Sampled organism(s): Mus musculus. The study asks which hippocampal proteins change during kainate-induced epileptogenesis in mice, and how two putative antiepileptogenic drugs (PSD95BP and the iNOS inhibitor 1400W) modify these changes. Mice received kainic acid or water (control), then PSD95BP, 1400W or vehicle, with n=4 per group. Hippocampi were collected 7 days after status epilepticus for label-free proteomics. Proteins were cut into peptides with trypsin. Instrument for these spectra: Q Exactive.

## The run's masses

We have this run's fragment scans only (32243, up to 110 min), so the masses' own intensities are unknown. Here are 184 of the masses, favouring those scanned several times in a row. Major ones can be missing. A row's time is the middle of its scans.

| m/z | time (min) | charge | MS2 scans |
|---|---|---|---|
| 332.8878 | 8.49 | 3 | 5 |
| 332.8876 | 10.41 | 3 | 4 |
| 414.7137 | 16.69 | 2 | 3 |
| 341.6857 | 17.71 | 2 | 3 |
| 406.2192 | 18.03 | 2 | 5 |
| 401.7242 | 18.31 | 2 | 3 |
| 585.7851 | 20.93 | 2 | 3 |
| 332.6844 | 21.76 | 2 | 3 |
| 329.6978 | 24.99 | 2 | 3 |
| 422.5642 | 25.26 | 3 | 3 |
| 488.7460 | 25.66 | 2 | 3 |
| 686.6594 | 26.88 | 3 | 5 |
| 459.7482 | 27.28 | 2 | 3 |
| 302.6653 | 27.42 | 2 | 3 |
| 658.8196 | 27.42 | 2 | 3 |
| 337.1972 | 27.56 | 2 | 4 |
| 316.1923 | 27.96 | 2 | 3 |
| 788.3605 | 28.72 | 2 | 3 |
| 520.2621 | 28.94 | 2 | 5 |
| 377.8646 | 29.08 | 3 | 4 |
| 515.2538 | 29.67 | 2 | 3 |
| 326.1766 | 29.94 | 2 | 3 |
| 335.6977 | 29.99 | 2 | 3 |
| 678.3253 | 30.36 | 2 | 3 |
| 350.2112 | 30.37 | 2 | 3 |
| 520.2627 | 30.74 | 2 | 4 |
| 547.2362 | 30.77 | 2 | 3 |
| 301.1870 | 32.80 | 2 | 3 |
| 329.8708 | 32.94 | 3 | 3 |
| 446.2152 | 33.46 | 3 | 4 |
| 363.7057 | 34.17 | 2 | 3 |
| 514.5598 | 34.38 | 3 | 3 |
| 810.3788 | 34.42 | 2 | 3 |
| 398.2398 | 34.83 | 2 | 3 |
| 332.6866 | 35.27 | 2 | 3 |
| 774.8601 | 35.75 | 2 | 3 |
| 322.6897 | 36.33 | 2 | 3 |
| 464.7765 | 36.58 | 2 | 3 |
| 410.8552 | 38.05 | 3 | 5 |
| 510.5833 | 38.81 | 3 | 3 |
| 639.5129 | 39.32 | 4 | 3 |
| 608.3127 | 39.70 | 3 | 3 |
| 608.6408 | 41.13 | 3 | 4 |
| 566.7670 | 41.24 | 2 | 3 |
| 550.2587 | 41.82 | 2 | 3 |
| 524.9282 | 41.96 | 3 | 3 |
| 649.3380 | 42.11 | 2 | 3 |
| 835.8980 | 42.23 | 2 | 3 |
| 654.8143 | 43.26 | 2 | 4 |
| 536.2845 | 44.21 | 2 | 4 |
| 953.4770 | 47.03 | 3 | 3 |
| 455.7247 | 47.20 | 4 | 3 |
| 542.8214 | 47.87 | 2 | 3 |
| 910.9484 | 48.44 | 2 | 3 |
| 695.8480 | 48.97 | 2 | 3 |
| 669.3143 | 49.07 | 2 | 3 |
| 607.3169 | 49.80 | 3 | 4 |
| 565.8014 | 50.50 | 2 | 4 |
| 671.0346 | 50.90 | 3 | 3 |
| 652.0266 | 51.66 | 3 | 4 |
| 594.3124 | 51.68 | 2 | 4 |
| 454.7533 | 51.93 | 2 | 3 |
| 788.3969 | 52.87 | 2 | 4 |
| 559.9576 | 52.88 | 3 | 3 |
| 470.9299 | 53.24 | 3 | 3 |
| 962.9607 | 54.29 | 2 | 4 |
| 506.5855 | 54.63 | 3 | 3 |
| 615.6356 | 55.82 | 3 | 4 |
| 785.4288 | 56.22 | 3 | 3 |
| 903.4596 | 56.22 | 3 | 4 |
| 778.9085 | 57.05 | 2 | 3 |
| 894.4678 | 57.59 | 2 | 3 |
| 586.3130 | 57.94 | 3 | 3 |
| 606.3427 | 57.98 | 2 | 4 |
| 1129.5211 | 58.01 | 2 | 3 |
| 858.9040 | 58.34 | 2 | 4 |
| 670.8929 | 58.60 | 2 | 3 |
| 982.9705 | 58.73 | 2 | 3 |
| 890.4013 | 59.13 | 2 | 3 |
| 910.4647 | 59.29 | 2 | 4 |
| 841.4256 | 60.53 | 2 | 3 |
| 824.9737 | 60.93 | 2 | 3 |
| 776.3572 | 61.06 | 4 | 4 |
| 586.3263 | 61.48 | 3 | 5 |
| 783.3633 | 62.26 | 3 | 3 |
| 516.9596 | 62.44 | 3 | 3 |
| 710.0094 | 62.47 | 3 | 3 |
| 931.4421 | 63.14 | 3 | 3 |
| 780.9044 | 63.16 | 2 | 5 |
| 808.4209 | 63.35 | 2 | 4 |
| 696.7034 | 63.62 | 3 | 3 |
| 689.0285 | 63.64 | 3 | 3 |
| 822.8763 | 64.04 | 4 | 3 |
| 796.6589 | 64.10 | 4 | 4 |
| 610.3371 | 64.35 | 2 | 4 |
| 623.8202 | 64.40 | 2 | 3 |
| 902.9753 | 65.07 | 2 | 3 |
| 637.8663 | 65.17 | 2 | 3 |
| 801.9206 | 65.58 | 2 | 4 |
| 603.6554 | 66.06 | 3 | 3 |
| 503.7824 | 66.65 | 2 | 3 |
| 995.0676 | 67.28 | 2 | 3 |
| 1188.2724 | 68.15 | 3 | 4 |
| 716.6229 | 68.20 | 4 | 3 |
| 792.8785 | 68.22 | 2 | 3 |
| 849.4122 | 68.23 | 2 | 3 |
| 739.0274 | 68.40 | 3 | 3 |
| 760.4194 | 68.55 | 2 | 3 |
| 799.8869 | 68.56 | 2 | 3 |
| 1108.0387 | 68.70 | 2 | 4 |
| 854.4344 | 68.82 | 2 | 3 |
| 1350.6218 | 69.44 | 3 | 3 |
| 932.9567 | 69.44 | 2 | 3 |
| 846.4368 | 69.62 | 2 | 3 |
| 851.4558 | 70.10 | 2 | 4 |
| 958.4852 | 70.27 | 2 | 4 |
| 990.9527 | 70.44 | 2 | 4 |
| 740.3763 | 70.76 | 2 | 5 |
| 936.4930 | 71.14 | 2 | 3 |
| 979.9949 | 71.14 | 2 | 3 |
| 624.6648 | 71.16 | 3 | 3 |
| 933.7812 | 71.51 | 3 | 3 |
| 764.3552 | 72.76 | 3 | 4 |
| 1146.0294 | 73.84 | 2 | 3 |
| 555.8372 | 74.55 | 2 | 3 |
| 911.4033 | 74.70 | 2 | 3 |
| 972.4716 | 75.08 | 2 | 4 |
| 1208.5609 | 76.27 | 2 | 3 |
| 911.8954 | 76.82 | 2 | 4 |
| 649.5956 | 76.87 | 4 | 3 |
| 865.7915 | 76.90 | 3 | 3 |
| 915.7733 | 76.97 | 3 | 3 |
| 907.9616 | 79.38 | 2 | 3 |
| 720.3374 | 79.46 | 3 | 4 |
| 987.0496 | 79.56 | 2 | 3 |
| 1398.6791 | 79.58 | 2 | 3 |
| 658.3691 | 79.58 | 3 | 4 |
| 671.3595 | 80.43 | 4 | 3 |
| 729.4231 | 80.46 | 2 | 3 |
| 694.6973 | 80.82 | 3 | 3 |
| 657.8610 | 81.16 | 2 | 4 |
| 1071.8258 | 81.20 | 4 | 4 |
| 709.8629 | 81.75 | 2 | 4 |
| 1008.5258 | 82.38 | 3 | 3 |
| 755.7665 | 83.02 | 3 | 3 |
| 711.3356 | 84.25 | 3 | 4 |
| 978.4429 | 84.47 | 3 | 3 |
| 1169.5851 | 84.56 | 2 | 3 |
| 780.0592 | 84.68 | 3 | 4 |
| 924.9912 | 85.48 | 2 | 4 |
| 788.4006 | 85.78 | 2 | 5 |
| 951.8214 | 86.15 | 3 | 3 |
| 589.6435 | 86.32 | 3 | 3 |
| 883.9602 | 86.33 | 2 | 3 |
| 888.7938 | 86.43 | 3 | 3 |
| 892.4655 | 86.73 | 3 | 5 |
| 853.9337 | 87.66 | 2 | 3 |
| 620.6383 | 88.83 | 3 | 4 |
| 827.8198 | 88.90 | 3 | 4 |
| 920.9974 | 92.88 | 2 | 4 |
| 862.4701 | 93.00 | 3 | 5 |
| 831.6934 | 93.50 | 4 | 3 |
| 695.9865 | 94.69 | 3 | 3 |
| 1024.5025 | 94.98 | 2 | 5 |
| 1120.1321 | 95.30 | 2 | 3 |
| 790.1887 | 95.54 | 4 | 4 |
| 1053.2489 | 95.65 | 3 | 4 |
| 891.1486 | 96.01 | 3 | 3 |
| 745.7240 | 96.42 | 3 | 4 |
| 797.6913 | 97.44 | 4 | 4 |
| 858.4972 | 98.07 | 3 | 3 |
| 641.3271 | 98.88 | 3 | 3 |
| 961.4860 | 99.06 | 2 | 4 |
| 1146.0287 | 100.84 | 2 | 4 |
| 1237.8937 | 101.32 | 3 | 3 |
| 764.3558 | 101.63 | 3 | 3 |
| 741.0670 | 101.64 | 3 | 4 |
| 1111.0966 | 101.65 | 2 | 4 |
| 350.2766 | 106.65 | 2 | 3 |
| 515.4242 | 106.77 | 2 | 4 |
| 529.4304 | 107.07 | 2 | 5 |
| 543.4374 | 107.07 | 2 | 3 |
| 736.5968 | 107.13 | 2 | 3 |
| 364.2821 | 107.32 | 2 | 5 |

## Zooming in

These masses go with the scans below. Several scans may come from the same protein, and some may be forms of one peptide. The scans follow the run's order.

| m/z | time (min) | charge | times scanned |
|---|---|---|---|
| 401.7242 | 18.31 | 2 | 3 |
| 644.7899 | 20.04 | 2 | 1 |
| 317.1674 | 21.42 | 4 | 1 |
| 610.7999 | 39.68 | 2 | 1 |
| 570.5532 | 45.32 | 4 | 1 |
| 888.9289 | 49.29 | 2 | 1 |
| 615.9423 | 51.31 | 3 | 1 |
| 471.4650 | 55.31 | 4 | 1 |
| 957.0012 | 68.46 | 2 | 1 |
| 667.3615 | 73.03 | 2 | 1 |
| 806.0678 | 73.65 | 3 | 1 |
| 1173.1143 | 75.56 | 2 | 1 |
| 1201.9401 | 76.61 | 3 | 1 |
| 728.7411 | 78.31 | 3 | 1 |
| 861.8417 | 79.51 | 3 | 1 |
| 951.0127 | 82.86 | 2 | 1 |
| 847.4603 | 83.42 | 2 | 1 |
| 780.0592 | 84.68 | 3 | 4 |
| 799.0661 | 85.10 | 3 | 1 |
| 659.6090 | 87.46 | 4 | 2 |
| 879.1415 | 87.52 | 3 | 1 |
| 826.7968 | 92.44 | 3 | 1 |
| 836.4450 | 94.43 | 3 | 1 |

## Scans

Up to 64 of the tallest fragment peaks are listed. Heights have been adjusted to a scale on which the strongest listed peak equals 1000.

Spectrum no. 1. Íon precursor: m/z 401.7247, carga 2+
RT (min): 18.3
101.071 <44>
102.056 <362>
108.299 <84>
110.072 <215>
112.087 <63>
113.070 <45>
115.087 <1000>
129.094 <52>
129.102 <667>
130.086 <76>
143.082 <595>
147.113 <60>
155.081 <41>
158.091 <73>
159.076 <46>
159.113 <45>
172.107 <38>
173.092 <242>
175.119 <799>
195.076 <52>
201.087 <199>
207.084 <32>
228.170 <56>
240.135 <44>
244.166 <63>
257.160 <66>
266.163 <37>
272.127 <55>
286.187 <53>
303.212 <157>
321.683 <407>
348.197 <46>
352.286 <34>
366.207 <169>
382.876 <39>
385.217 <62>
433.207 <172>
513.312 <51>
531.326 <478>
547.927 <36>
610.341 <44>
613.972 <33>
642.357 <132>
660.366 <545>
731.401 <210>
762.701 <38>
Assignments: y1 at 175.119 | y2 at 303.212 | y4 at 531.326 | y4++ at 266.163 | y5 at 660.366 | y6 at 731.401 | y6++ at 366.207 | b2 at 143.082 | b3 at 272.127 | y1-NH3 at 158.091 | y2-NH3 at 286.187 | y4-H2O at 513.312 | y4-H2O++ at 257.160 | y5-H2O at 642.357 | y5-H2O++ at 321.683 | a2 at 115.087 | int(AE-CO) at 173.092 | int(AE) at 201.087 | int(VK) at 228.170 | immonium E at 102.056 | immonium R-NH3 at 112.087
Ranked matches:
#1 AAEEVKR, 95%
Source protein: Acyl-CoA-binding protein (Dbi, P31786)

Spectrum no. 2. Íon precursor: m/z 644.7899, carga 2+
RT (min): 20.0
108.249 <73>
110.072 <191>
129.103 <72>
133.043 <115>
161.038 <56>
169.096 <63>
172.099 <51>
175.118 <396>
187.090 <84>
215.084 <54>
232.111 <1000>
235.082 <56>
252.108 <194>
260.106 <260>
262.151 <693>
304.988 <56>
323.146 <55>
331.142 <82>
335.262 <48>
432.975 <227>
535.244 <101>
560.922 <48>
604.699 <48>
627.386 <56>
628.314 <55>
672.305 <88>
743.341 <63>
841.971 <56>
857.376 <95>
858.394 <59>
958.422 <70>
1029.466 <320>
Assignments: y1 at 175.118 | y2 at 262.151 | y5 at 535.244 | y6 at 672.305 | y7 at 743.341 | y8 at 857.376 | y9 at 958.422 | y10 at 1029.466 | b2 at 260.106 | b3 at 331.142 | a1 at 133.043 | a2 at 232.111 | int(NAH) at 323.146 | immonium H at 110.072
Ranked matches:
#1 C(+57.02)VATNAHGTDSR, 99%
Source protein: Intercellular adhesion molecule 5 (Icam5, Q60625)

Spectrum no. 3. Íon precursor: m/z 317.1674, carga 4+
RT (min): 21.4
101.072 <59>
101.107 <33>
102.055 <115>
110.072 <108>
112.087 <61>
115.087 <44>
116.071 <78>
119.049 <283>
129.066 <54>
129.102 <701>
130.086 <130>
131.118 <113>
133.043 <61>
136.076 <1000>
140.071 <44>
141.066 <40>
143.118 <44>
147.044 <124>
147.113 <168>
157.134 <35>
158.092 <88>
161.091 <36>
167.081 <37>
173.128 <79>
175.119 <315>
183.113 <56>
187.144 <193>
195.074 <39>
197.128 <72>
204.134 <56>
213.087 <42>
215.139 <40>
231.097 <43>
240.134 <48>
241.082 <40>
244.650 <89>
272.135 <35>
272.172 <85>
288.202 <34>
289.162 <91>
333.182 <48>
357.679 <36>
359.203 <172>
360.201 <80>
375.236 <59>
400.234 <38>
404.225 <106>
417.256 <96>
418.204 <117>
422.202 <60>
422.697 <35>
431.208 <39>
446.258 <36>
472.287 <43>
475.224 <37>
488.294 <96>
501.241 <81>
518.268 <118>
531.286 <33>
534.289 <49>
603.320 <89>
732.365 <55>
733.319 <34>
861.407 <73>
Assignments: y1 at 147.113 | y3 at 417.256 | y4 at 488.294 | y4++ at 244.650 | y5 at 603.320 | y6 at 732.365 | y7 at 861.407 | y7++ at 431.208 | b4 at 534.289 | y1-H2O at 129.102 | y1-NH3 at 130.086 | y3-NH3 at 400.234 | y6-H2O++ at 357.679 | y7-H2O++ at 422.202 | y7-NH3++ at 422.697 | immonium K at 101.107 | immonium E at 102.055 | immonium R-NH3 at 112.087 | immonium Y at 136.076
Ranked matches:
#1 YLKEEDANRK, 99%
Source protein: Cell adhesion molecule 2 (Cadm2, Q8BLQ9)

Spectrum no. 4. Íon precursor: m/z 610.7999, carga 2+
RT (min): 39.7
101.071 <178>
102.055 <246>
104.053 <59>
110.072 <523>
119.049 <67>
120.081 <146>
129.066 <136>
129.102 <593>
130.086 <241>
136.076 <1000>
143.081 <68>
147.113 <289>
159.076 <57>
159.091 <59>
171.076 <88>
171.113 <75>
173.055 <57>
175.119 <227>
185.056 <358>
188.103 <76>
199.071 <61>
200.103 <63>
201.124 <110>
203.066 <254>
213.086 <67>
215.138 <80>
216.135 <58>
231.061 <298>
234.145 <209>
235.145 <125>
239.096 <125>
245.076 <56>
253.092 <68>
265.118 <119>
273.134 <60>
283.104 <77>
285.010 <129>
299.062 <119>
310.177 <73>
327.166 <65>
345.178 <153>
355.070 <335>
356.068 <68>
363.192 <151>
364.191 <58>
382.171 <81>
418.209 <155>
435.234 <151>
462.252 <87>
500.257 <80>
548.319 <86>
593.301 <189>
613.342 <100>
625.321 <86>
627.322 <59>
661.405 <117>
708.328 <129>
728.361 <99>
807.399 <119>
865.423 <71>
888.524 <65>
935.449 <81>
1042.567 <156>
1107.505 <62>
Assignments: y1 at 175.119 | y3 at 435.234 | y5 at 593.301 | y6 at 708.328 | y7 at 807.399 | y9 at 935.449 | y11 at 1107.505 | b2 at 171.113 | y3-NH3 at 418.209 | immonium Y at 136.076
Ranked matches:
#1 LGDGAVDSAPYR, 99%
Source protein: Mitochondrial uncoupling protein 4 (Slc25a27, Q9D6D0)

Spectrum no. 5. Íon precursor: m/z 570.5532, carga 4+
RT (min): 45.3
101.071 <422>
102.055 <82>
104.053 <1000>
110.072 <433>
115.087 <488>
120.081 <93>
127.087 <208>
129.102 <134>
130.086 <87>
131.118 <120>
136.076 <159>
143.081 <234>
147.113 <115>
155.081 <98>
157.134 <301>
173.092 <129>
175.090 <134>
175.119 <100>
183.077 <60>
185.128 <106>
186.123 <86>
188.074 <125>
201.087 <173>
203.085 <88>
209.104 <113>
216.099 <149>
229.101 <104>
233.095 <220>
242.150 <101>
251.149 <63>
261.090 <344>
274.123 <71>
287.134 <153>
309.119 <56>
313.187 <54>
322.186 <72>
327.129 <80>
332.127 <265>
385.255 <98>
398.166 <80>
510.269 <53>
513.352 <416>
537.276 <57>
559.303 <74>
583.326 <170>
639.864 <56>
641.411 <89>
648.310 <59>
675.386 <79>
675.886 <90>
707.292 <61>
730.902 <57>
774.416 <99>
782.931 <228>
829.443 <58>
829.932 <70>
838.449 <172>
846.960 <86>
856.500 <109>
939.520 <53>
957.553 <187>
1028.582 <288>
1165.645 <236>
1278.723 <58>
Assignments: y1 at 147.113 | y4 at 513.352 | y5 at 641.411 | y7 at 856.500 | y8 at 957.553 | y9 at 1028.582 | y10 at 1165.645 | y10++ at 583.326 | y11 at 1278.723 | y11++ at 639.864 | y12++ at 675.386 | y14++ at 782.931 | y15++ at 846.960 | b2 at 143.081 | b3 at 274.123 | y1-H2O at 129.102 | y1-NH3 at 130.086 | y13-NH3++ at 730.902 | y14-NH3++ at 774.416 | y15-NH3++ at 838.449 | a2 at 115.087 | int(AT-H2O) at 155.081 | int(AL-CO) at 157.134 | int(AT) at 173.092 | int(AM-CO) at 175.090 | int(EA-H2O) at 183.077 | int(AL) at 185.128 | int(EA) at 201.087 | int(AM) at 203.085 | int(HA) at 209.104 | int(QS) at 216.099 | int(ME-CO) at 233.095 | int(LQ) at 242.150 | int(LH) at 251.149 | int(ME) at 261.090 | int(SQA) at 287.134 | int(ALQ) at 313.187 | int(ALH) at 322.186 | int(AME) at 332.127 | immonium Q at 101.071 | immonium E at 102.055 | immonium M at 104.053 | immonium H at 110.072 | y12++ iso1 at 675.886
Ranked matches:
#1 AAMEALQSQALHATSQQPLRK, 99%
Source protein: Septin-8 (Septin8, Q8CHH9)

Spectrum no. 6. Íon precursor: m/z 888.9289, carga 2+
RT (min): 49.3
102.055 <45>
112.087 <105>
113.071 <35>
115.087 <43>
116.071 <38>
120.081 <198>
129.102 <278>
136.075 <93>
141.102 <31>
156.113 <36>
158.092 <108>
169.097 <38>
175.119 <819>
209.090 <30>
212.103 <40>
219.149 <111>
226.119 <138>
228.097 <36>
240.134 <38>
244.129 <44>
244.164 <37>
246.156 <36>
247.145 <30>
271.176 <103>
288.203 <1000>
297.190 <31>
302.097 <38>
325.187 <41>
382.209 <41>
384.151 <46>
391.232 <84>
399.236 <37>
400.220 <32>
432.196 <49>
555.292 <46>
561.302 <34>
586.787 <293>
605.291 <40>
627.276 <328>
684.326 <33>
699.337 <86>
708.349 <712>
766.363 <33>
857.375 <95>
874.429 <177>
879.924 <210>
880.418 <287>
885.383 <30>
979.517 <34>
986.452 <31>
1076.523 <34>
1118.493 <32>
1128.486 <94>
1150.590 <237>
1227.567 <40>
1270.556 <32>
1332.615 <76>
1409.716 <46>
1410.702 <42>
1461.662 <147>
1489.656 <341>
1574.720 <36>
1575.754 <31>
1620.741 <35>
Assignments: y1 at 175.119 | y2 at 288.203 | y9 at 979.517 | y11 at 1150.590 | b2 at 247.145 | b3 at 384.151 | b5 at 627.276 | b14 at 1489.656 | y1-NH3 at 158.092 | y2-NH3 at 271.176 | y3-H2O at 399.236 | y3-NH3 at 400.220 | y10-NH3 at 1076.523 | a2 at 219.149 | a14 at 1461.662 | p-H2O++ at 879.924 | p-NH3++ at 880.418 | int(KD) at 244.129 | immonium E at 102.055 | immonium R-NH3 at 112.087 | immonium F at 120.081 | immonium Y at 136.075
Ranked matches:
#1 VFDKDGNGYISAAELR and a sodium ion in place of a proton (+21.982 Da), position not fixed by the fragments, 40%
Source protein: Calmodulin-1 (Calm1, P0DP26), if the peptide is right

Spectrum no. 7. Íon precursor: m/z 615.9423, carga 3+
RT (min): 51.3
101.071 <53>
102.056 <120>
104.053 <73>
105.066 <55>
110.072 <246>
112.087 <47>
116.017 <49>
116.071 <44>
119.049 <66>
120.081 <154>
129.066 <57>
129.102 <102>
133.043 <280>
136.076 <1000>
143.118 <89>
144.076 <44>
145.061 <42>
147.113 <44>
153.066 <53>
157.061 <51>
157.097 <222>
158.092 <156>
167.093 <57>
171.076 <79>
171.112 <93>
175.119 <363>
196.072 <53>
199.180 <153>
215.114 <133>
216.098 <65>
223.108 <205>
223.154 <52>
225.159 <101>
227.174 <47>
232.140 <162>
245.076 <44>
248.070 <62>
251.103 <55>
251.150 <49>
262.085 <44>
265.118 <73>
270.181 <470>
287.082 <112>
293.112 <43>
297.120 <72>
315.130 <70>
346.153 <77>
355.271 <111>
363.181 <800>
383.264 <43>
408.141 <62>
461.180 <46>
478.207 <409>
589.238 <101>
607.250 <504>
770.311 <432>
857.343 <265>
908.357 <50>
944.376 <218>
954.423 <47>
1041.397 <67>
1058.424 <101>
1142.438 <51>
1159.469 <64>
Assignments: y1 at 175.119 | y2 at 232.140 | y3 at 363.181 | y4 at 478.207 | y5 at 607.250 | y6 at 770.311 | y7 at 857.343 | y8 at 944.376 | y9 at 1058.424 | y10 at 1159.469 | b2 at 157.097 | b3 at 270.181 | b4 at 383.264 | y1-NH3 at 158.092 | y2-NH3 at 215.114 | y3-NH3 at 346.153 | y4-NH3 at 461.180 | y5-H2O at 589.238 | y9-NH3 at 1041.397 | y10-NH3 at 1142.438 | a2 at 129.102 | a4 at 355.271 | int(GL-CO) at 143.118 | int(GS) at 145.061 | int(GL) at 171.112 | int(LI-CO) at 199.180 | int(TN) at 216.098 | int(SY-CO) at 223.108 | int(LI) at 227.174 | int(ED) at 245.076 | int(SC(+57.02)) at 248.070 | int(SY) at 251.103 | int(C(+57.02)T) at 262.085 | int(YE-CO) at 265.118 | int(YE) at 293.112 | int(YED) at 408.141 | immonium E at 102.056 | immonium M at 104.053 | immonium R-NH3 at 112.087 | immonium C(cam) at 133.043 | immonium Y at 136.076
Ranked matches:
#1 VGLIGSC(+57.02)TNSSYEDMGR, 99%
Source protein: Aconitate hydratase, mitochondrial (Aco2, Q99KI0)

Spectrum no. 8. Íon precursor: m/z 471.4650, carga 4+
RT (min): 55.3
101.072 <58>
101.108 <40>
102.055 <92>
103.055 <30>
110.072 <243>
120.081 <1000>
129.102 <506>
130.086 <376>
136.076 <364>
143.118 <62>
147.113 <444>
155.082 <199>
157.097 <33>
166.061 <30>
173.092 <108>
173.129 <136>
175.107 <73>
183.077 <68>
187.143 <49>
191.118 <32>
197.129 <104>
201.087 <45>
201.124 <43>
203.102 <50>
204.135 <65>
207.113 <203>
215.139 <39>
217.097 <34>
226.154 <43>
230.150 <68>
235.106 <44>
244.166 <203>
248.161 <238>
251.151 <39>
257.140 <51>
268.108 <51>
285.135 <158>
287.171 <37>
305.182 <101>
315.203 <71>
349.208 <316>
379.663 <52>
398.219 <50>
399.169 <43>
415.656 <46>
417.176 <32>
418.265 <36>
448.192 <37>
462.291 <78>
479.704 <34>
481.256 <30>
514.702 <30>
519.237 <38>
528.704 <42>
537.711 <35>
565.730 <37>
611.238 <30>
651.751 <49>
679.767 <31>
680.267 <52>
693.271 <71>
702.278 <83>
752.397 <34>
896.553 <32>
Assignments: y1 at 147.113 | y2 at 248.161 | y3 at 349.208 | y3++ at 175.107 | y4 at 462.291 | b2 at 201.087 | y1-H2O at 129.102 | y1-NH3 at 130.086 | y2-H2O at 230.150 | b2-H2O at 183.077 | b4-H2O at 417.176 | b8-H2O++ at 479.704 | b9-NH3++ at 537.711 | b10-H2O++ at 565.730 | b12-H2O++ at 651.751 | b13-H2O++ at 702.278 | a1 at 102.055 | a2 at 173.092 | int(SL-CO) at 173.129 | int(TI-CO) at 187.143 | int(TI-H2O) at 197.129 | int(SL) at 201.124 | int(TT) at 203.102 | int(FS-CO) at 207.113 | int(TI) at 215.139 | int(FS-H2O) at 217.097 | int(FS) at 235.106 | immonium K at 101.108 | immonium F at 120.081
Ranked matches:
#1 EAFSLFDKDGDGTITTK with a potassium ion in place of a proton (+37.956 Da); the site is not settled, 40%
Source protein: Calmodulin-1 (Calm1, P0DP26), if the peptide is right

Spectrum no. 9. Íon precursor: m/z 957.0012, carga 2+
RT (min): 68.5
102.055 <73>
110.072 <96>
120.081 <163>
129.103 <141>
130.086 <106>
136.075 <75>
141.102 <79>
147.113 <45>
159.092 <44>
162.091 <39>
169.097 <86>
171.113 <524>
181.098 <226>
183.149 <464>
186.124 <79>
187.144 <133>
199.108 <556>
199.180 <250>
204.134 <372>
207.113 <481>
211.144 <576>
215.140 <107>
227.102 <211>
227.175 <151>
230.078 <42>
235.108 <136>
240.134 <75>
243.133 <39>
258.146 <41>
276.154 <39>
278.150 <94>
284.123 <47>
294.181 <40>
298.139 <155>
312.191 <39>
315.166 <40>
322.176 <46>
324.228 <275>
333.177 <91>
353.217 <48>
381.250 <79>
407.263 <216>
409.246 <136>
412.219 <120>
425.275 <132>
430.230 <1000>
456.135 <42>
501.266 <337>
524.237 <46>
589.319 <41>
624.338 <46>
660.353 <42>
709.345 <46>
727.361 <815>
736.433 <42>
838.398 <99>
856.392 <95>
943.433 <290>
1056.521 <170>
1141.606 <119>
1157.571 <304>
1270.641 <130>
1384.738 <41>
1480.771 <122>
Assignments: y1 at 147.113 | y2 at 204.134 | y3 at 333.177 | y4 at 430.230 | y5 at 501.266 | y7 at 727.361 | y9 at 943.433 | y10 at 1056.521 | y11 at 1157.571 | y12 at 1270.641 | b2 at 235.108 | y1-H2O at 129.103 | y1-NH3 at 130.086 | y2-H2O at 186.124 | y3-H2O at 315.166 | y4-H2O at 412.219 | y7-H2O at 709.345 | y8-H2O at 838.398 | a2 at 207.113 | int(AP-CO) at 141.102 | int(AP) at 169.097 | int(PT-CO) at 171.113 | int(PT-H2O) at 181.098 | int(PL-CO) at 183.149 | int(LT-CO) at 187.144 | int(PT) at 199.108 | int(LL-CO) at 199.180 | int(PL) at 211.144 | int(LT) at 215.140 | int(EP) at 227.102 | int(LL) at 227.175 | int(PEG) at 284.123 | int(TPL-H2O) at 294.181 | int(PEA) at 298.139 | int(TPL) at 312.191 | int(PLL) at 324.228 | int(PTPL) at 409.246 | int(TPLL) at 425.275 | int(PEAPE) at 524.237 | immonium E at 102.055 | immonium F at 120.081
Ranked matches:
#1 SFPTPLLTLSEPEAPEGK, 99%
Source protein: Intercellular adhesion molecule 5 (Icam5, Q60625)

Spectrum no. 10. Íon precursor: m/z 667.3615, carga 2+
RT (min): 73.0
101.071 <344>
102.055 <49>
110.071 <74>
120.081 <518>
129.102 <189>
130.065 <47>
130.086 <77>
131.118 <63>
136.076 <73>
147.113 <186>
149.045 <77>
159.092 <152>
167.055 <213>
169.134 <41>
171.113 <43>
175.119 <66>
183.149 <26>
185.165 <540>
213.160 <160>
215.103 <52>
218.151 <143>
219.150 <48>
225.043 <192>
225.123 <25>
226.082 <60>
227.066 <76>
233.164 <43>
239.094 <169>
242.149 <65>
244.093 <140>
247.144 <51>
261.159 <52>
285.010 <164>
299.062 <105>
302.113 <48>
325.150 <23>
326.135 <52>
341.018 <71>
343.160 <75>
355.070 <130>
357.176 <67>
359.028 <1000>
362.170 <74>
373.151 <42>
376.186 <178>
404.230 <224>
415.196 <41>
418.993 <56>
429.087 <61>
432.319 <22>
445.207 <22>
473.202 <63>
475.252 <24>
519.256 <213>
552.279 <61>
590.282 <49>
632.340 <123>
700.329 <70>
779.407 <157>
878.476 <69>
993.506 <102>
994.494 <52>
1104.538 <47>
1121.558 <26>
Assignments: y1 at 147.113 | y2 at 218.151 | y3 at 404.230 | y4 at 519.256 | y5 at 632.340 | y6 at 779.407 | y7 at 878.476 | y8 at 993.506 | y9 at 1121.558 | b2 at 213.160 | y1-H2O at 129.102 | y1-NH3 at 130.086 | y9-NH3 at 1104.538 | y9-H2O++ at 552.279 | a2 at 185.165 | int(QDV) at 343.160 | int(LQD) at 357.176 | int(DVF) at 362.170 | int(DWA) at 373.151 | int(FLD) at 376.186 | int(LDW) at 415.196 | int(DVFL) at 475.252 | immonium Q at 101.071 | immonium F at 120.081 | immonium W at 159.092
Ranked matches:
#1 VLQDVFLDWAK, 99%
Source protein: Cholesterol 24-hydroxylase (Cyp46a1, Q9WVK8)

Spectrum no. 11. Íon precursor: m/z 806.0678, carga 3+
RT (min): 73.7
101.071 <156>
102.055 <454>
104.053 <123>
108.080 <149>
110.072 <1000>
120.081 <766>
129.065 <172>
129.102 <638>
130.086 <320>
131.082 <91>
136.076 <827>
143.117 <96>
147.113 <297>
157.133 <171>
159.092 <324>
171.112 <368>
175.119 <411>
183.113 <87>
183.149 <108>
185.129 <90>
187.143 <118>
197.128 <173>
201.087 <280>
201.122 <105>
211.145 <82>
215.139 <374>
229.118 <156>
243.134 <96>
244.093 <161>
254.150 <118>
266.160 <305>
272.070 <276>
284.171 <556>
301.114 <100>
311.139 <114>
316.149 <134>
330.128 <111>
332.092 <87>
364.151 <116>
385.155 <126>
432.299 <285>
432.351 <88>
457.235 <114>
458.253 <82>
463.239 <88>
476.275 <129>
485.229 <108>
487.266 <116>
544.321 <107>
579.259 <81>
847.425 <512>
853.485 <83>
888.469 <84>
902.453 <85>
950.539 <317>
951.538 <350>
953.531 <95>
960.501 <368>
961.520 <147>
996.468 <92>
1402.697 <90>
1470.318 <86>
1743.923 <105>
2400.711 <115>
Assignments: y1 at 147.113 | y2 at 284.171 | y4 at 544.321 | y7 at 847.425 | y8 at 960.501 | y12 at 1402.697 | b2 at 171.112 | b6 at 485.229 | y1-H2O at 129.102 | y1-NH3 at 130.086 | y2-H2O at 266.160 | b11-H2O at 996.468 | a2 at 143.117 | a6 at 457.235 | int(AGD) at 244.093 | int(GAGD) at 301.114 | int(ESV) at 316.149 | int(AEE) at 330.128 | immonium E at 102.055 | immonium H at 110.072 | immonium F at 120.081
Ranked matches:
#1 LGAGDAIAEESVDDIISSEFIHK, 90%
Source protein: Mitoguardin 1 (Miga1, Q4QQM5)

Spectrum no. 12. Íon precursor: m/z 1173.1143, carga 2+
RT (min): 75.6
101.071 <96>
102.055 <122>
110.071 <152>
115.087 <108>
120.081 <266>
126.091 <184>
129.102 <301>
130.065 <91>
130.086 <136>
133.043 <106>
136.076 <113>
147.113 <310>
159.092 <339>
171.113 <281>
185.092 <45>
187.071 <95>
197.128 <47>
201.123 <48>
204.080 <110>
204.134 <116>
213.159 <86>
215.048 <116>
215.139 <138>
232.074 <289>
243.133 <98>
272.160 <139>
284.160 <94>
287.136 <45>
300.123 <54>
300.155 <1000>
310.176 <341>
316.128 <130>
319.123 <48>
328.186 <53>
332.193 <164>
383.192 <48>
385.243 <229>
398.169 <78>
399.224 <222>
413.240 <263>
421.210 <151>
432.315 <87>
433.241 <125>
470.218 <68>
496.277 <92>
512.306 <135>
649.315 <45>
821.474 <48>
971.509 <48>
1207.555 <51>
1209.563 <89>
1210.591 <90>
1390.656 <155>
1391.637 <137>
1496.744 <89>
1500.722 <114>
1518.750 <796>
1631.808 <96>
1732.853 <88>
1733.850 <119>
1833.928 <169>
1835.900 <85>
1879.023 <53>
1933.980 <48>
Assignments: y1 at 147.113 | y2 at 310.176 | y10 at 1207.555 | y13 at 1518.750 | y14 at 1631.808 | y15 at 1732.853 | y16 at 1833.928 | b2 at 171.113 | b3 at 300.155 | b4 at 413.240 | b5 at 512.306 | y1-H2O at 129.102 | y1-NH3 at 130.086 | y3-H2O at 421.210 | y13-H2O at 1500.722 | a3 at 272.160 | a4 at 385.243 | int(GE) at 187.071 | int(TI-H2O) at 197.128 | int(VT) at 201.123 | int(IV) at 213.159 | int(TI) at 215.139 | int(EI) at 243.133 | int(GEIV) at 399.224 | immonium E at 102.055 | immonium F at 120.081 | immonium Y at 136.076 | y15 iso1 at 1733.850
Ranked matches:
#1 LGEIVTTIPTIGFNVETVEYK, carrying a sodium ion in place of a proton (+21.982 Da) at an undetermined site, 90%
Source protein: ADP-ribosylation factor 3 (Arf3, P61205) (or a close relative)

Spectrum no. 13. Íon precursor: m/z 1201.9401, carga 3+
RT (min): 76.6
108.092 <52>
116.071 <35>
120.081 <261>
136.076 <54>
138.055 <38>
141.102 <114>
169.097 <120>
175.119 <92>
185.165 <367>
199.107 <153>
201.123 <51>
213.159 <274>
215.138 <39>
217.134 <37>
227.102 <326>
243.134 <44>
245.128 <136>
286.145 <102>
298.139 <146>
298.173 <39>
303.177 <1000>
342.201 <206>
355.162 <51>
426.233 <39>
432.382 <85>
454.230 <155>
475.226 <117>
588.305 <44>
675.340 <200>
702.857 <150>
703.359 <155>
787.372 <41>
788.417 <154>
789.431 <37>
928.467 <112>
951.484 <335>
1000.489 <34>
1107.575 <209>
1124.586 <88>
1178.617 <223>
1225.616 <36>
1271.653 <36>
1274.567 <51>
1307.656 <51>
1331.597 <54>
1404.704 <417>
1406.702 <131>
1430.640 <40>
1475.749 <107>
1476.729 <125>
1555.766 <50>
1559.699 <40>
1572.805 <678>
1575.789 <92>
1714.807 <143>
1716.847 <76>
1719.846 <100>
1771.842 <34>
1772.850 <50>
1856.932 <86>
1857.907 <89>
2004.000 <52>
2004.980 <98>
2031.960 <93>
Assignments: y1 at 175.119 | y2 at 303.177 | y4 at 475.226 | y5 at 588.305 | y6 at 675.340 | y7 at 788.417 | y8 at 951.484 | y10 at 1107.575 | y11 at 1178.617 | y12 at 1307.656 | y13 at 1404.704 | y13++ at 702.857 | y14 at 1475.749 | y15 at 1572.805 | y16 at 1719.846 | y19 at 2004.980 | b2 at 213.159 | b3 at 342.201 | b8 at 928.467 | b10 at 1124.586 | b15 at 1714.807 | b16 at 1771.842 | y2-NH3 at 286.145 | y15-NH3 at 1555.766 | a2 at 185.165 | int(PA-CO) at 141.102 | int(PA) at 169.097 | int(PE-CO) at 199.107 | int(VT) at 201.123 | int(TL) at 215.138 | int(FP-CO) at 217.134 | int(PE) at 227.102 | int(LE) at 243.134 | int(FP) at 245.128 | int(APE) at 298.139 | int(PVT) at 298.173 | int(PEAG) at 355.162 | int(PEAGV) at 454.230 | immonium F at 120.081 | immonium Y at 136.076 | y13++ iso1 at 703.359 | b16 iso1 at 1772.850
Ranked matches:
#1 VLEVDSERPVTC(+57.02)TLDGLFPAPEAGVYLSLGDQR, 99%
Source protein: Intercellular adhesion molecule 5 (Icam5, Q60625)

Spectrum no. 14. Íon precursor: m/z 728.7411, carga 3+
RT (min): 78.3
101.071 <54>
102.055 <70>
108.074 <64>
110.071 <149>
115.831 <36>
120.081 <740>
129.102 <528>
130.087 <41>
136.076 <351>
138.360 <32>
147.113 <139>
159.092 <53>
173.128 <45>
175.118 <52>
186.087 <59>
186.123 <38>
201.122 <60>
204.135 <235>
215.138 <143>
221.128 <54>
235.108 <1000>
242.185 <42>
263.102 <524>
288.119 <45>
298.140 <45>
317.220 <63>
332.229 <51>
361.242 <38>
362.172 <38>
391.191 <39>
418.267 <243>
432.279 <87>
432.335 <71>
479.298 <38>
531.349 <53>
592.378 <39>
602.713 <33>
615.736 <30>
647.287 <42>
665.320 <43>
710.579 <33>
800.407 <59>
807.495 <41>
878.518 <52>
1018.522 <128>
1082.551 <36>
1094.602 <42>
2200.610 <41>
Assignments: y1 at 147.113 | y2 at 204.135 | y3 at 332.229 | y4 at 479.298 | y5 at 592.378 | b2 at 242.185 | b7 at 800.407 | b9 at 1018.522 | y1-H2O at 129.102 | y1-NH3 at 130.087 | y2-H2O at 186.123 | immonium Q at 101.071 | immonium F at 120.081 | immonium Y at 136.076
Ranked matches:
#1 KLDQDTVFALANYILFKGK, 90%
Source protein: Alpha-1-antitrypsin 1-1 (Serpina1a, P07758) (or a close relative)

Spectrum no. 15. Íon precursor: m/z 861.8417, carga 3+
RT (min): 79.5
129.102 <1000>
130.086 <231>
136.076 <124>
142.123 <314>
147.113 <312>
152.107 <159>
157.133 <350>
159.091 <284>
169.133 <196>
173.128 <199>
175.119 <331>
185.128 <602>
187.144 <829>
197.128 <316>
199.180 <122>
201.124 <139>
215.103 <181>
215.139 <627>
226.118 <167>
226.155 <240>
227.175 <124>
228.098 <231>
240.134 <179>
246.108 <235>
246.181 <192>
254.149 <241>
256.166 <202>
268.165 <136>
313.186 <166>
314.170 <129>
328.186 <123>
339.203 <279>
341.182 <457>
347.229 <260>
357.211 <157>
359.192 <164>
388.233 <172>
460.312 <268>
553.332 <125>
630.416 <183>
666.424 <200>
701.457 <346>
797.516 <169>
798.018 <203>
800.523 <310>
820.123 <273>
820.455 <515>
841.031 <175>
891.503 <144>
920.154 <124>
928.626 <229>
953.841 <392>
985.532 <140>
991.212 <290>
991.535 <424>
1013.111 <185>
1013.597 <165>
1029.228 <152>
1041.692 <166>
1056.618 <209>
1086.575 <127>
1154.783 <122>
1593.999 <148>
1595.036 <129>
Assignments: y1 at 147.113 | y2 at 246.181 | y3 at 347.229 | y4 at 460.312 | y6 at 630.416 | y7 at 701.457 | y8 at 800.523 | y9 at 928.626 | y10 at 1041.692 | y11 at 1154.783 | y15++ at 797.516 | y16++ at 841.031 | y19++ at 1013.111 | y20++ at 1056.618 | b2 at 215.139 | b4 at 359.192 | y1-H2O at 129.102 | y1-NH3 at 130.086 | b2-H2O at 197.128 | b3-H2O at 254.149 | b4-H2O at 341.182 | a2 at 187.144 | int(TGS-H2O) at 228.098 | int(TGS) at 246.108 | int(SPK) at 313.186 | int(DVI) at 328.186 | int(PKDVI) at 553.332 | immonium W at 159.091 | y15++ iso1 at 798.018
Ranked matches:
#1 LTGSLSGWTSPKDVILKVAGILTVK, 99%
Source protein: Aconitate hydratase, mitochondrial (Aco2, Q99KI0)

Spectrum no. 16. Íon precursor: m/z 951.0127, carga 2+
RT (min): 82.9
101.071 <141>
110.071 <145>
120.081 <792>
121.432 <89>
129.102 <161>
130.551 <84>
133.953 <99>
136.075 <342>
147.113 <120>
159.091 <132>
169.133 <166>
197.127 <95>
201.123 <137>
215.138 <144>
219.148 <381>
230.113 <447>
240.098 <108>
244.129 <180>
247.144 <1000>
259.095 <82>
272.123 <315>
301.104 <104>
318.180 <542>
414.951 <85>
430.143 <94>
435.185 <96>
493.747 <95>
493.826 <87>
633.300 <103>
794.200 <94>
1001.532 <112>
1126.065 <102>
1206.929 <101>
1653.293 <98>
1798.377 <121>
Assignments: y1 at 147.113 | y8 at 1001.532 | b2 at 247.144 | b3 at 318.180 | y1-H2O at 129.102 | a2 at 219.148 | int(PV-CO) at 169.133 | int(PV) at 197.127 | int(SL) at 201.123 | int(PVSWY) at 633.300 | immonium Q at 101.071 | immonium F at 120.081 | immonium Y at 136.075 | immonium W at 159.091
Ranked matches:
#1 VFALPVSWYYSLSQIK, 90%
Source protein: Mitoguardin 1 (Miga1, Q4QQM5)

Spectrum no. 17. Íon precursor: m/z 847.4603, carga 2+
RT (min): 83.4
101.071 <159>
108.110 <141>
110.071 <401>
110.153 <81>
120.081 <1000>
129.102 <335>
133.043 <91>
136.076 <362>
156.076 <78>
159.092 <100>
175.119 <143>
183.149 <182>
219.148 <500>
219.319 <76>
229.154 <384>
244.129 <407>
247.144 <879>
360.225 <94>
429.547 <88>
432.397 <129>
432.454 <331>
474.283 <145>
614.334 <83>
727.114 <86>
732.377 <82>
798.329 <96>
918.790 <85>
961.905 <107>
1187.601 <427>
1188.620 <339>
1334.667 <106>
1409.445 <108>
Assignments: y1 at 175.119 | y3 at 474.283 | y9 at 1187.601 | y10 at 1334.667 | b2 at 247.144 | b3 at 360.225 | a2 at 219.148 | immonium Q at 101.071 | immonium F at 120.081 | immonium Y at 136.076 | immonium W at 159.092
Ranked matches:
#1 FVIFPIQYPDIWR, 90%
Source protein: Ribonucleoside-diphosphate reductase subunit M2 B (Rrm2b, Q6PEE3)

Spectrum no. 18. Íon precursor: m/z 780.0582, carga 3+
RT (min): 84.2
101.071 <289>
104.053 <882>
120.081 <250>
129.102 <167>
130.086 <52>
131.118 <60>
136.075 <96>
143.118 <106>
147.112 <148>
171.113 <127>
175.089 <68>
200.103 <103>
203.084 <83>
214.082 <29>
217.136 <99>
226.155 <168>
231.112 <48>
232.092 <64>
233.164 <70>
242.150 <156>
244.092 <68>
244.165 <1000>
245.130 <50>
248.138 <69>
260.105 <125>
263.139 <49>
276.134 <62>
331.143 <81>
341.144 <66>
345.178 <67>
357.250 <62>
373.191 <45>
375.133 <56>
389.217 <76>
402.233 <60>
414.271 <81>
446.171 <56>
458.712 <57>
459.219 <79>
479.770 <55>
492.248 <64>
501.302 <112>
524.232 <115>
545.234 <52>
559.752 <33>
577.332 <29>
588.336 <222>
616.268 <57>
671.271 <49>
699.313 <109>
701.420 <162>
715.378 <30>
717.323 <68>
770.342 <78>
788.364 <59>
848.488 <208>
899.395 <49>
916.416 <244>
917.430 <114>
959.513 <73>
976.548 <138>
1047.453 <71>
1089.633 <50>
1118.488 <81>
Assignments: y1 at 147.112 | y2 at 244.165 | y3 at 357.250 | y4 at 414.271 | y5 at 501.302 | y6 at 588.336 | y7 at 701.420 | y8 at 848.488 | y9 at 976.548 | y10 at 1089.633 | b2 at 171.113 | b5 at 545.234 | b6 at 616.268 | b7 at 717.323 | b8 at 788.364 | b9 at 916.416 | b10 at 1047.453 | b11 at 1118.488 | y1-H2O at 129.102 | y1-NH3 at 130.086 | y2-H2O at 226.155 | y5-H2O++ at 242.150 | y9-NH3 at 959.513 | y9-H2O++ at 479.770 | b7-H2O at 699.313 | b8-H2O at 770.342 | b9-NH3 at 899.395 | a2 at 143.118 | int(AM-CO) at 175.089 | int(AQ) at 200.103 | int(AM) at 203.084 | int(SSG-H2O) at 214.082 | int(ML-CO) at 217.136 | int(SSG) at 232.092 | int(QD) at 244.092 | int(ML) at 245.130 | int(QF-CO) at 248.138 | int(MQ) at 260.105 | int(QF) at 276.134 | int(AMQ) at 331.143 | int(ISSG) at 345.178 | int(MLQ) at 373.191 | int(MQD) at 375.133 | int(LQF) at 389.217 | int(AMQD) at 446.171 | immonium Q at 101.071 | immonium M at 104.053 | immonium F at 120.081
Ranked matches:
#1 VAMQDATAQMAMLQFISSGLPK, 99%
Source protein: Aconitate hydratase, mitochondrial (Aco2, Q99KI0)

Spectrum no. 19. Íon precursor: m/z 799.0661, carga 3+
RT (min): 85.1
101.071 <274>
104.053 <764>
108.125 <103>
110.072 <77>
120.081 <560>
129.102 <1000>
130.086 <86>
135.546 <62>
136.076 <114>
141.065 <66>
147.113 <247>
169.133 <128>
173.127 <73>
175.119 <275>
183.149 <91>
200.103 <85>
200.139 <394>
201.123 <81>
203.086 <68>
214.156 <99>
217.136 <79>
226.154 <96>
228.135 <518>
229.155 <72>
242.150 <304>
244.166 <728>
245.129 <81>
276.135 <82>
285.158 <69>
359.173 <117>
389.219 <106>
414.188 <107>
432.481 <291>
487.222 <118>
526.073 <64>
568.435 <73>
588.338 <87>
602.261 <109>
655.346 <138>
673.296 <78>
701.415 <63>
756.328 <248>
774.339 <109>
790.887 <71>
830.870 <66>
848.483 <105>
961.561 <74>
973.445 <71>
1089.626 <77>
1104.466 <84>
Against scan 18, the neutral mass is about 57.02 Da heavier. The peaks in common include that scan's y1, y2, y6, y7, y8 and y10. Moved by the same mass: scan 18's b2 to 228.135, b5 to 602.261, b6 to 673.296, b7 to 774.339, b9 to 973.445.
Assignments: y1 at 147.113 | y2 at 244.166 | y6 at 588.338 | y7 at 701.415 | y8 at 848.483 | y10 at 1089.626 | b2 at 228.135 | b3 at 359.173 | b5 at 602.261 | b6 at 673.296 | b7 at 774.339 | b9 at 973.445 | b10 at 1104.466 | y1-NH3 at 130.086 | y2-H2O at 226.154 | y5-H2O++ at 242.150 | b7-H2O at 756.328 | a1 at 129.102 | a2 at 200.139 | int(IS-CO) at 173.127 | int(AQ) at 200.103 | int(IS) at 201.123 | int(AM) at 203.086 | int(ML-CO) at 217.136 | int(ML) at 245.129 | int(QF) at 276.135 | int(LQF) at 389.219 | immonium Q at 101.071 | immonium M at 104.053 | immonium F at 120.081
Ranked matches:
#1 (+57.02)-VAMQDATAQMAMLQFISSGLPK, 70%
Source protein: Aconitate hydratase, mitochondrial (Aco2, Q99KI0), if the peptide is right

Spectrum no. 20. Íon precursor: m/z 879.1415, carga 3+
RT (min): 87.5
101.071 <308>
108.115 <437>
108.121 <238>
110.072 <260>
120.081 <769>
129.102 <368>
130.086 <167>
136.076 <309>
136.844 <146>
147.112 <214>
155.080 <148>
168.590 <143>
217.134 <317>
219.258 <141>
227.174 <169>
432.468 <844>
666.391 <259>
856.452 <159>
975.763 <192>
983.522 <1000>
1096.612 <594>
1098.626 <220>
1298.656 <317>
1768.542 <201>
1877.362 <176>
Assignments: y1 at 147.112 | y11 at 1298.656 | b7 at 666.391 | b10 at 983.522 | b11 at 1096.612 | y1-H2O at 129.102 | y1-NH3 at 130.086 | int(GP) at 155.080 | int(IL) at 227.174 | immonium Q at 101.071 | immonium F at 120.081 | immonium Y at 136.076
Ranked matches:
#1 KGPNIVGPYGILQPFADAMKLFMK, 60%
Source protein: NADH-ubiquinone oxidoreductase chain 1 (Mtnd1, P03888), if the peptide is right

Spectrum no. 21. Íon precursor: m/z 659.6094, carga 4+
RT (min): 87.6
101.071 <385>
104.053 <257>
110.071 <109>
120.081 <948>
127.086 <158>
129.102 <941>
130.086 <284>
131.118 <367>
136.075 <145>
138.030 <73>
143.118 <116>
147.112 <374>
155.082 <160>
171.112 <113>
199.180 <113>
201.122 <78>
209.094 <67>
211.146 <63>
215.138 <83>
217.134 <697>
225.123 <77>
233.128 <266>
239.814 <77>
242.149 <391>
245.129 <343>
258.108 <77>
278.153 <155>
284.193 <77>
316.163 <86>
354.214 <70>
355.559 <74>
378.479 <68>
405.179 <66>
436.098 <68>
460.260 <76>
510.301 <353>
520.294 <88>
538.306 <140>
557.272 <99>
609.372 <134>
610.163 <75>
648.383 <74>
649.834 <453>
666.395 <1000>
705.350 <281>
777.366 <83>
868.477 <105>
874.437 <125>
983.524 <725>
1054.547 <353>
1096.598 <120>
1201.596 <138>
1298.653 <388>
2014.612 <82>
Assignments: y1 at 147.112 | y2 at 278.153 | y4 at 538.306 | y7 at 868.477 | y9 at 1054.547 | y10 at 1201.596 | y11 at 1298.653 | y11++ at 649.834 | b5 at 510.301 | b6 at 609.372 | b7 at 666.395 | b10 at 983.524 | b11 at 1096.598 | y1-H2O at 129.102 | y1-NH3 at 130.086 | y4-H2O at 520.294 | y12-NH3++ at 705.350 | b7-H2O at 648.383 | int(GP-CO) at 127.086 | int(GI-CO) at 143.118 | int(GP) at 155.082 | int(GI) at 171.112 | int(PF-CO) at 217.134 | int(LQ) at 242.149 | int(PF) at 245.129 | int(ADA) at 258.108 | int(PFA) at 316.163 | int(FADA) at 405.179 | immonium Q at 101.071 | immonium M at 104.053 | immonium F at 120.081 | immonium Y at 136.075
Ranked matches:
#1 KGPNIVGPYGILQPFADAMKLFMK, 99%
Source protein: NADH-ubiquinone oxidoreductase chain 1 (Mtnd1, P03888)

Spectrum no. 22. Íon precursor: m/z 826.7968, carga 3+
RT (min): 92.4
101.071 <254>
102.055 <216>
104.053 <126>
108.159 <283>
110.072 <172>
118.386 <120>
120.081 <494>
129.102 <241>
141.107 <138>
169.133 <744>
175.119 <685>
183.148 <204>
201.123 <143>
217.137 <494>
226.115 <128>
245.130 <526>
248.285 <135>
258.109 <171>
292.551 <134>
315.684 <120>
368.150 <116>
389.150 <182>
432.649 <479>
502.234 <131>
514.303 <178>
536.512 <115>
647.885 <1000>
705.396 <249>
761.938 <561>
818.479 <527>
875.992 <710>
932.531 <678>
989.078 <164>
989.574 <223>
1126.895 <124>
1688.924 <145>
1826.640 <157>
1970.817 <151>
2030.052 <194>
Assignments: y1 at 175.119 | y4 at 514.303 | y11++ at 647.885 | y12++ at 705.396 | y13++ at 761.938 | y14++ at 818.479 | y15++ at 875.992 | y16++ at 932.531 | y17++ at 989.078 | b2 at 245.130 | b4 at 502.234 | a2 at 217.137 | int(EQ) at 258.109 | int(MEQ) at 389.150 | immonium Q at 101.071 | immonium E at 102.055 | immonium M at 104.053 | y17++ iso1 at 989.574
Ranked matches:
#1 LMEQLLDILDAQLQALRPIER, 99%
Source protein: Adhesion G protein-coupled receptor L1 (Adgrl1, Q80TR1)

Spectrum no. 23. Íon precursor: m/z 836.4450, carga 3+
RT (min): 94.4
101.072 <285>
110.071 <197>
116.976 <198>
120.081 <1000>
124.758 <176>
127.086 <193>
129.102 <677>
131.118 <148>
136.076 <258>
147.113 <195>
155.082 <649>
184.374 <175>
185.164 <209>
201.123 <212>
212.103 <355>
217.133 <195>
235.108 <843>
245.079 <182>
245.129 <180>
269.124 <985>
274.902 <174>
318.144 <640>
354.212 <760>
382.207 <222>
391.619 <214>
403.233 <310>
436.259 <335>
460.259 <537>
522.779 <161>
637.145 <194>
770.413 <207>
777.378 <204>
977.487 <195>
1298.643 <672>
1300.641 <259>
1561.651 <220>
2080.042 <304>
Assignments: y1 at 147.113 | y13++ at 770.413 | b2 at 155.082 | b3 at 269.124 | b4 at 382.207 | y1-H2O at 129.102 | a2 at 127.086 | a4 at 354.212 | int(GPY) at 318.144 | immonium Q at 101.072 | immonium F at 120.081 | immonium Y at 136.076
Ranked matches:
#1 GPNIVGPYGILQPFADAMKLFMK, 90%
Source protein: NADH-ubiquinone oxidoreductase chain 1 (Mtnd1, P03888)

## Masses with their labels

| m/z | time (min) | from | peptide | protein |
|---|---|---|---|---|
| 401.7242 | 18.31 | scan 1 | AAEEVKR | Dbi |
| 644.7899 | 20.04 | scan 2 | C(+57.02)VATNAHGTDSR | Icam5 |
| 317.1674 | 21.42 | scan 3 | YLKEEDANRK | Cadm2 |
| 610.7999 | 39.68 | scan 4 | LGDGAVDSAPYR | Slc25a27 |
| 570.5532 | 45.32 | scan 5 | AAMEALQSQALHATSQQPLRK | Septin8 |
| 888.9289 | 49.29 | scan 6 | VFDKDGNGYISAAELR with a sodium ion in place of a proton (+21.982 Da); the site is not settled (only a guess) | Calm1, if the peptide is right |
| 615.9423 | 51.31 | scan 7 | VGLIGSC(+57.02)TNSSYEDMGR | Aco2 |
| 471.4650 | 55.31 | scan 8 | EAFSLFDKDGDGTITTK, carrying a potassium ion in place of a proton (+37.956 Da) at an undetermined site (only a guess) | Calm1, if the peptide is right |
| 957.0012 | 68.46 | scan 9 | SFPTPLLTLSEPEAPEGK | Icam5 |
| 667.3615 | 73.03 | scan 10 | VLQDVFLDWAK | Cyp46a1 |
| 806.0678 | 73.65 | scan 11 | LGAGDAIAEESVDDIISSEFIHK | Miga1 |
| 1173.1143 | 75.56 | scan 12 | LGEIVTTIPTIGFNVETVEYK plus a sodium ion in place of a proton (+21.982 Da), site not determined | Arf3 (or a close relative) |
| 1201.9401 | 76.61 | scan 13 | VLEVDSERPVTC(+57.02)TLDGLFPAPEAGVYLSLGDQR | Icam5 |
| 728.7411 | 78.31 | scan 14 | KLDQDTVFALANYILFKGK | Serpina1a (or a close relative) |
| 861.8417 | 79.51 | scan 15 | LTGSLSGWTSPKDVILKVAGILTVK | Aco2 |
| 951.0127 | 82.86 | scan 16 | VFALPVSWYYSLSQIK | Miga1 |
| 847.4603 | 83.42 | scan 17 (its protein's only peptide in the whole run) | FVIFPIQYPDIWR | Rrm2b (rests on one peptide) |
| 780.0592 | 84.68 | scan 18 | VAMQDATAQMAMLQFISSGLPK | Aco2 |
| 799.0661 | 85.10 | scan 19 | (+57.02)-VAMQDATAQMAMLQFISSGLPK (uncertain) | Aco2, if the peptide is right |
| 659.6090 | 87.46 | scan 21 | KGPNIVGPYGILQPFADAMKLFMK | Mtnd1 |
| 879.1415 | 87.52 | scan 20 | KGPNIVGPYGILQPFADAMKLFMK (uncertain) | Mtnd1, if the peptide is right |
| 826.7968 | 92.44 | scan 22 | LMEQLLDILDAQLQALRPIER | Adgrl1 |
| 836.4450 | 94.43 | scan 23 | GPNIVGPYGILQPFADAMKLFMK | Mtnd1 |

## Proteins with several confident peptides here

- Scans 2, 9 and 13: 3 peptides of Intercellular adhesion molecule 5 (Icam5, Q60625). These scans cover residues 238-270, 321-338 and 724-735 of its 917 residues.
- Scans 7, 15 and 18: 3 peptides of Aconitate hydratase, mitochondrial (Aco2, Q99KI0). These scans cover residues 96-117, 234-258 and 379-395 of its 780 residues. Scan 19 may belong here too.
- Scans 11 and 16: 2 peptides of Mitoguardin 1 (Miga1, Q4QQM5). These scans cover residues 20-35 and 213-235 of its 600 residues.
- Scans 21 and 23: 2 peptides of NADH-ubiquinone oxidoreductase chain 1 (Mtnd1, P03888). These scans cover residues 35-58 of its 318 residues. Scan 20 may belong here too.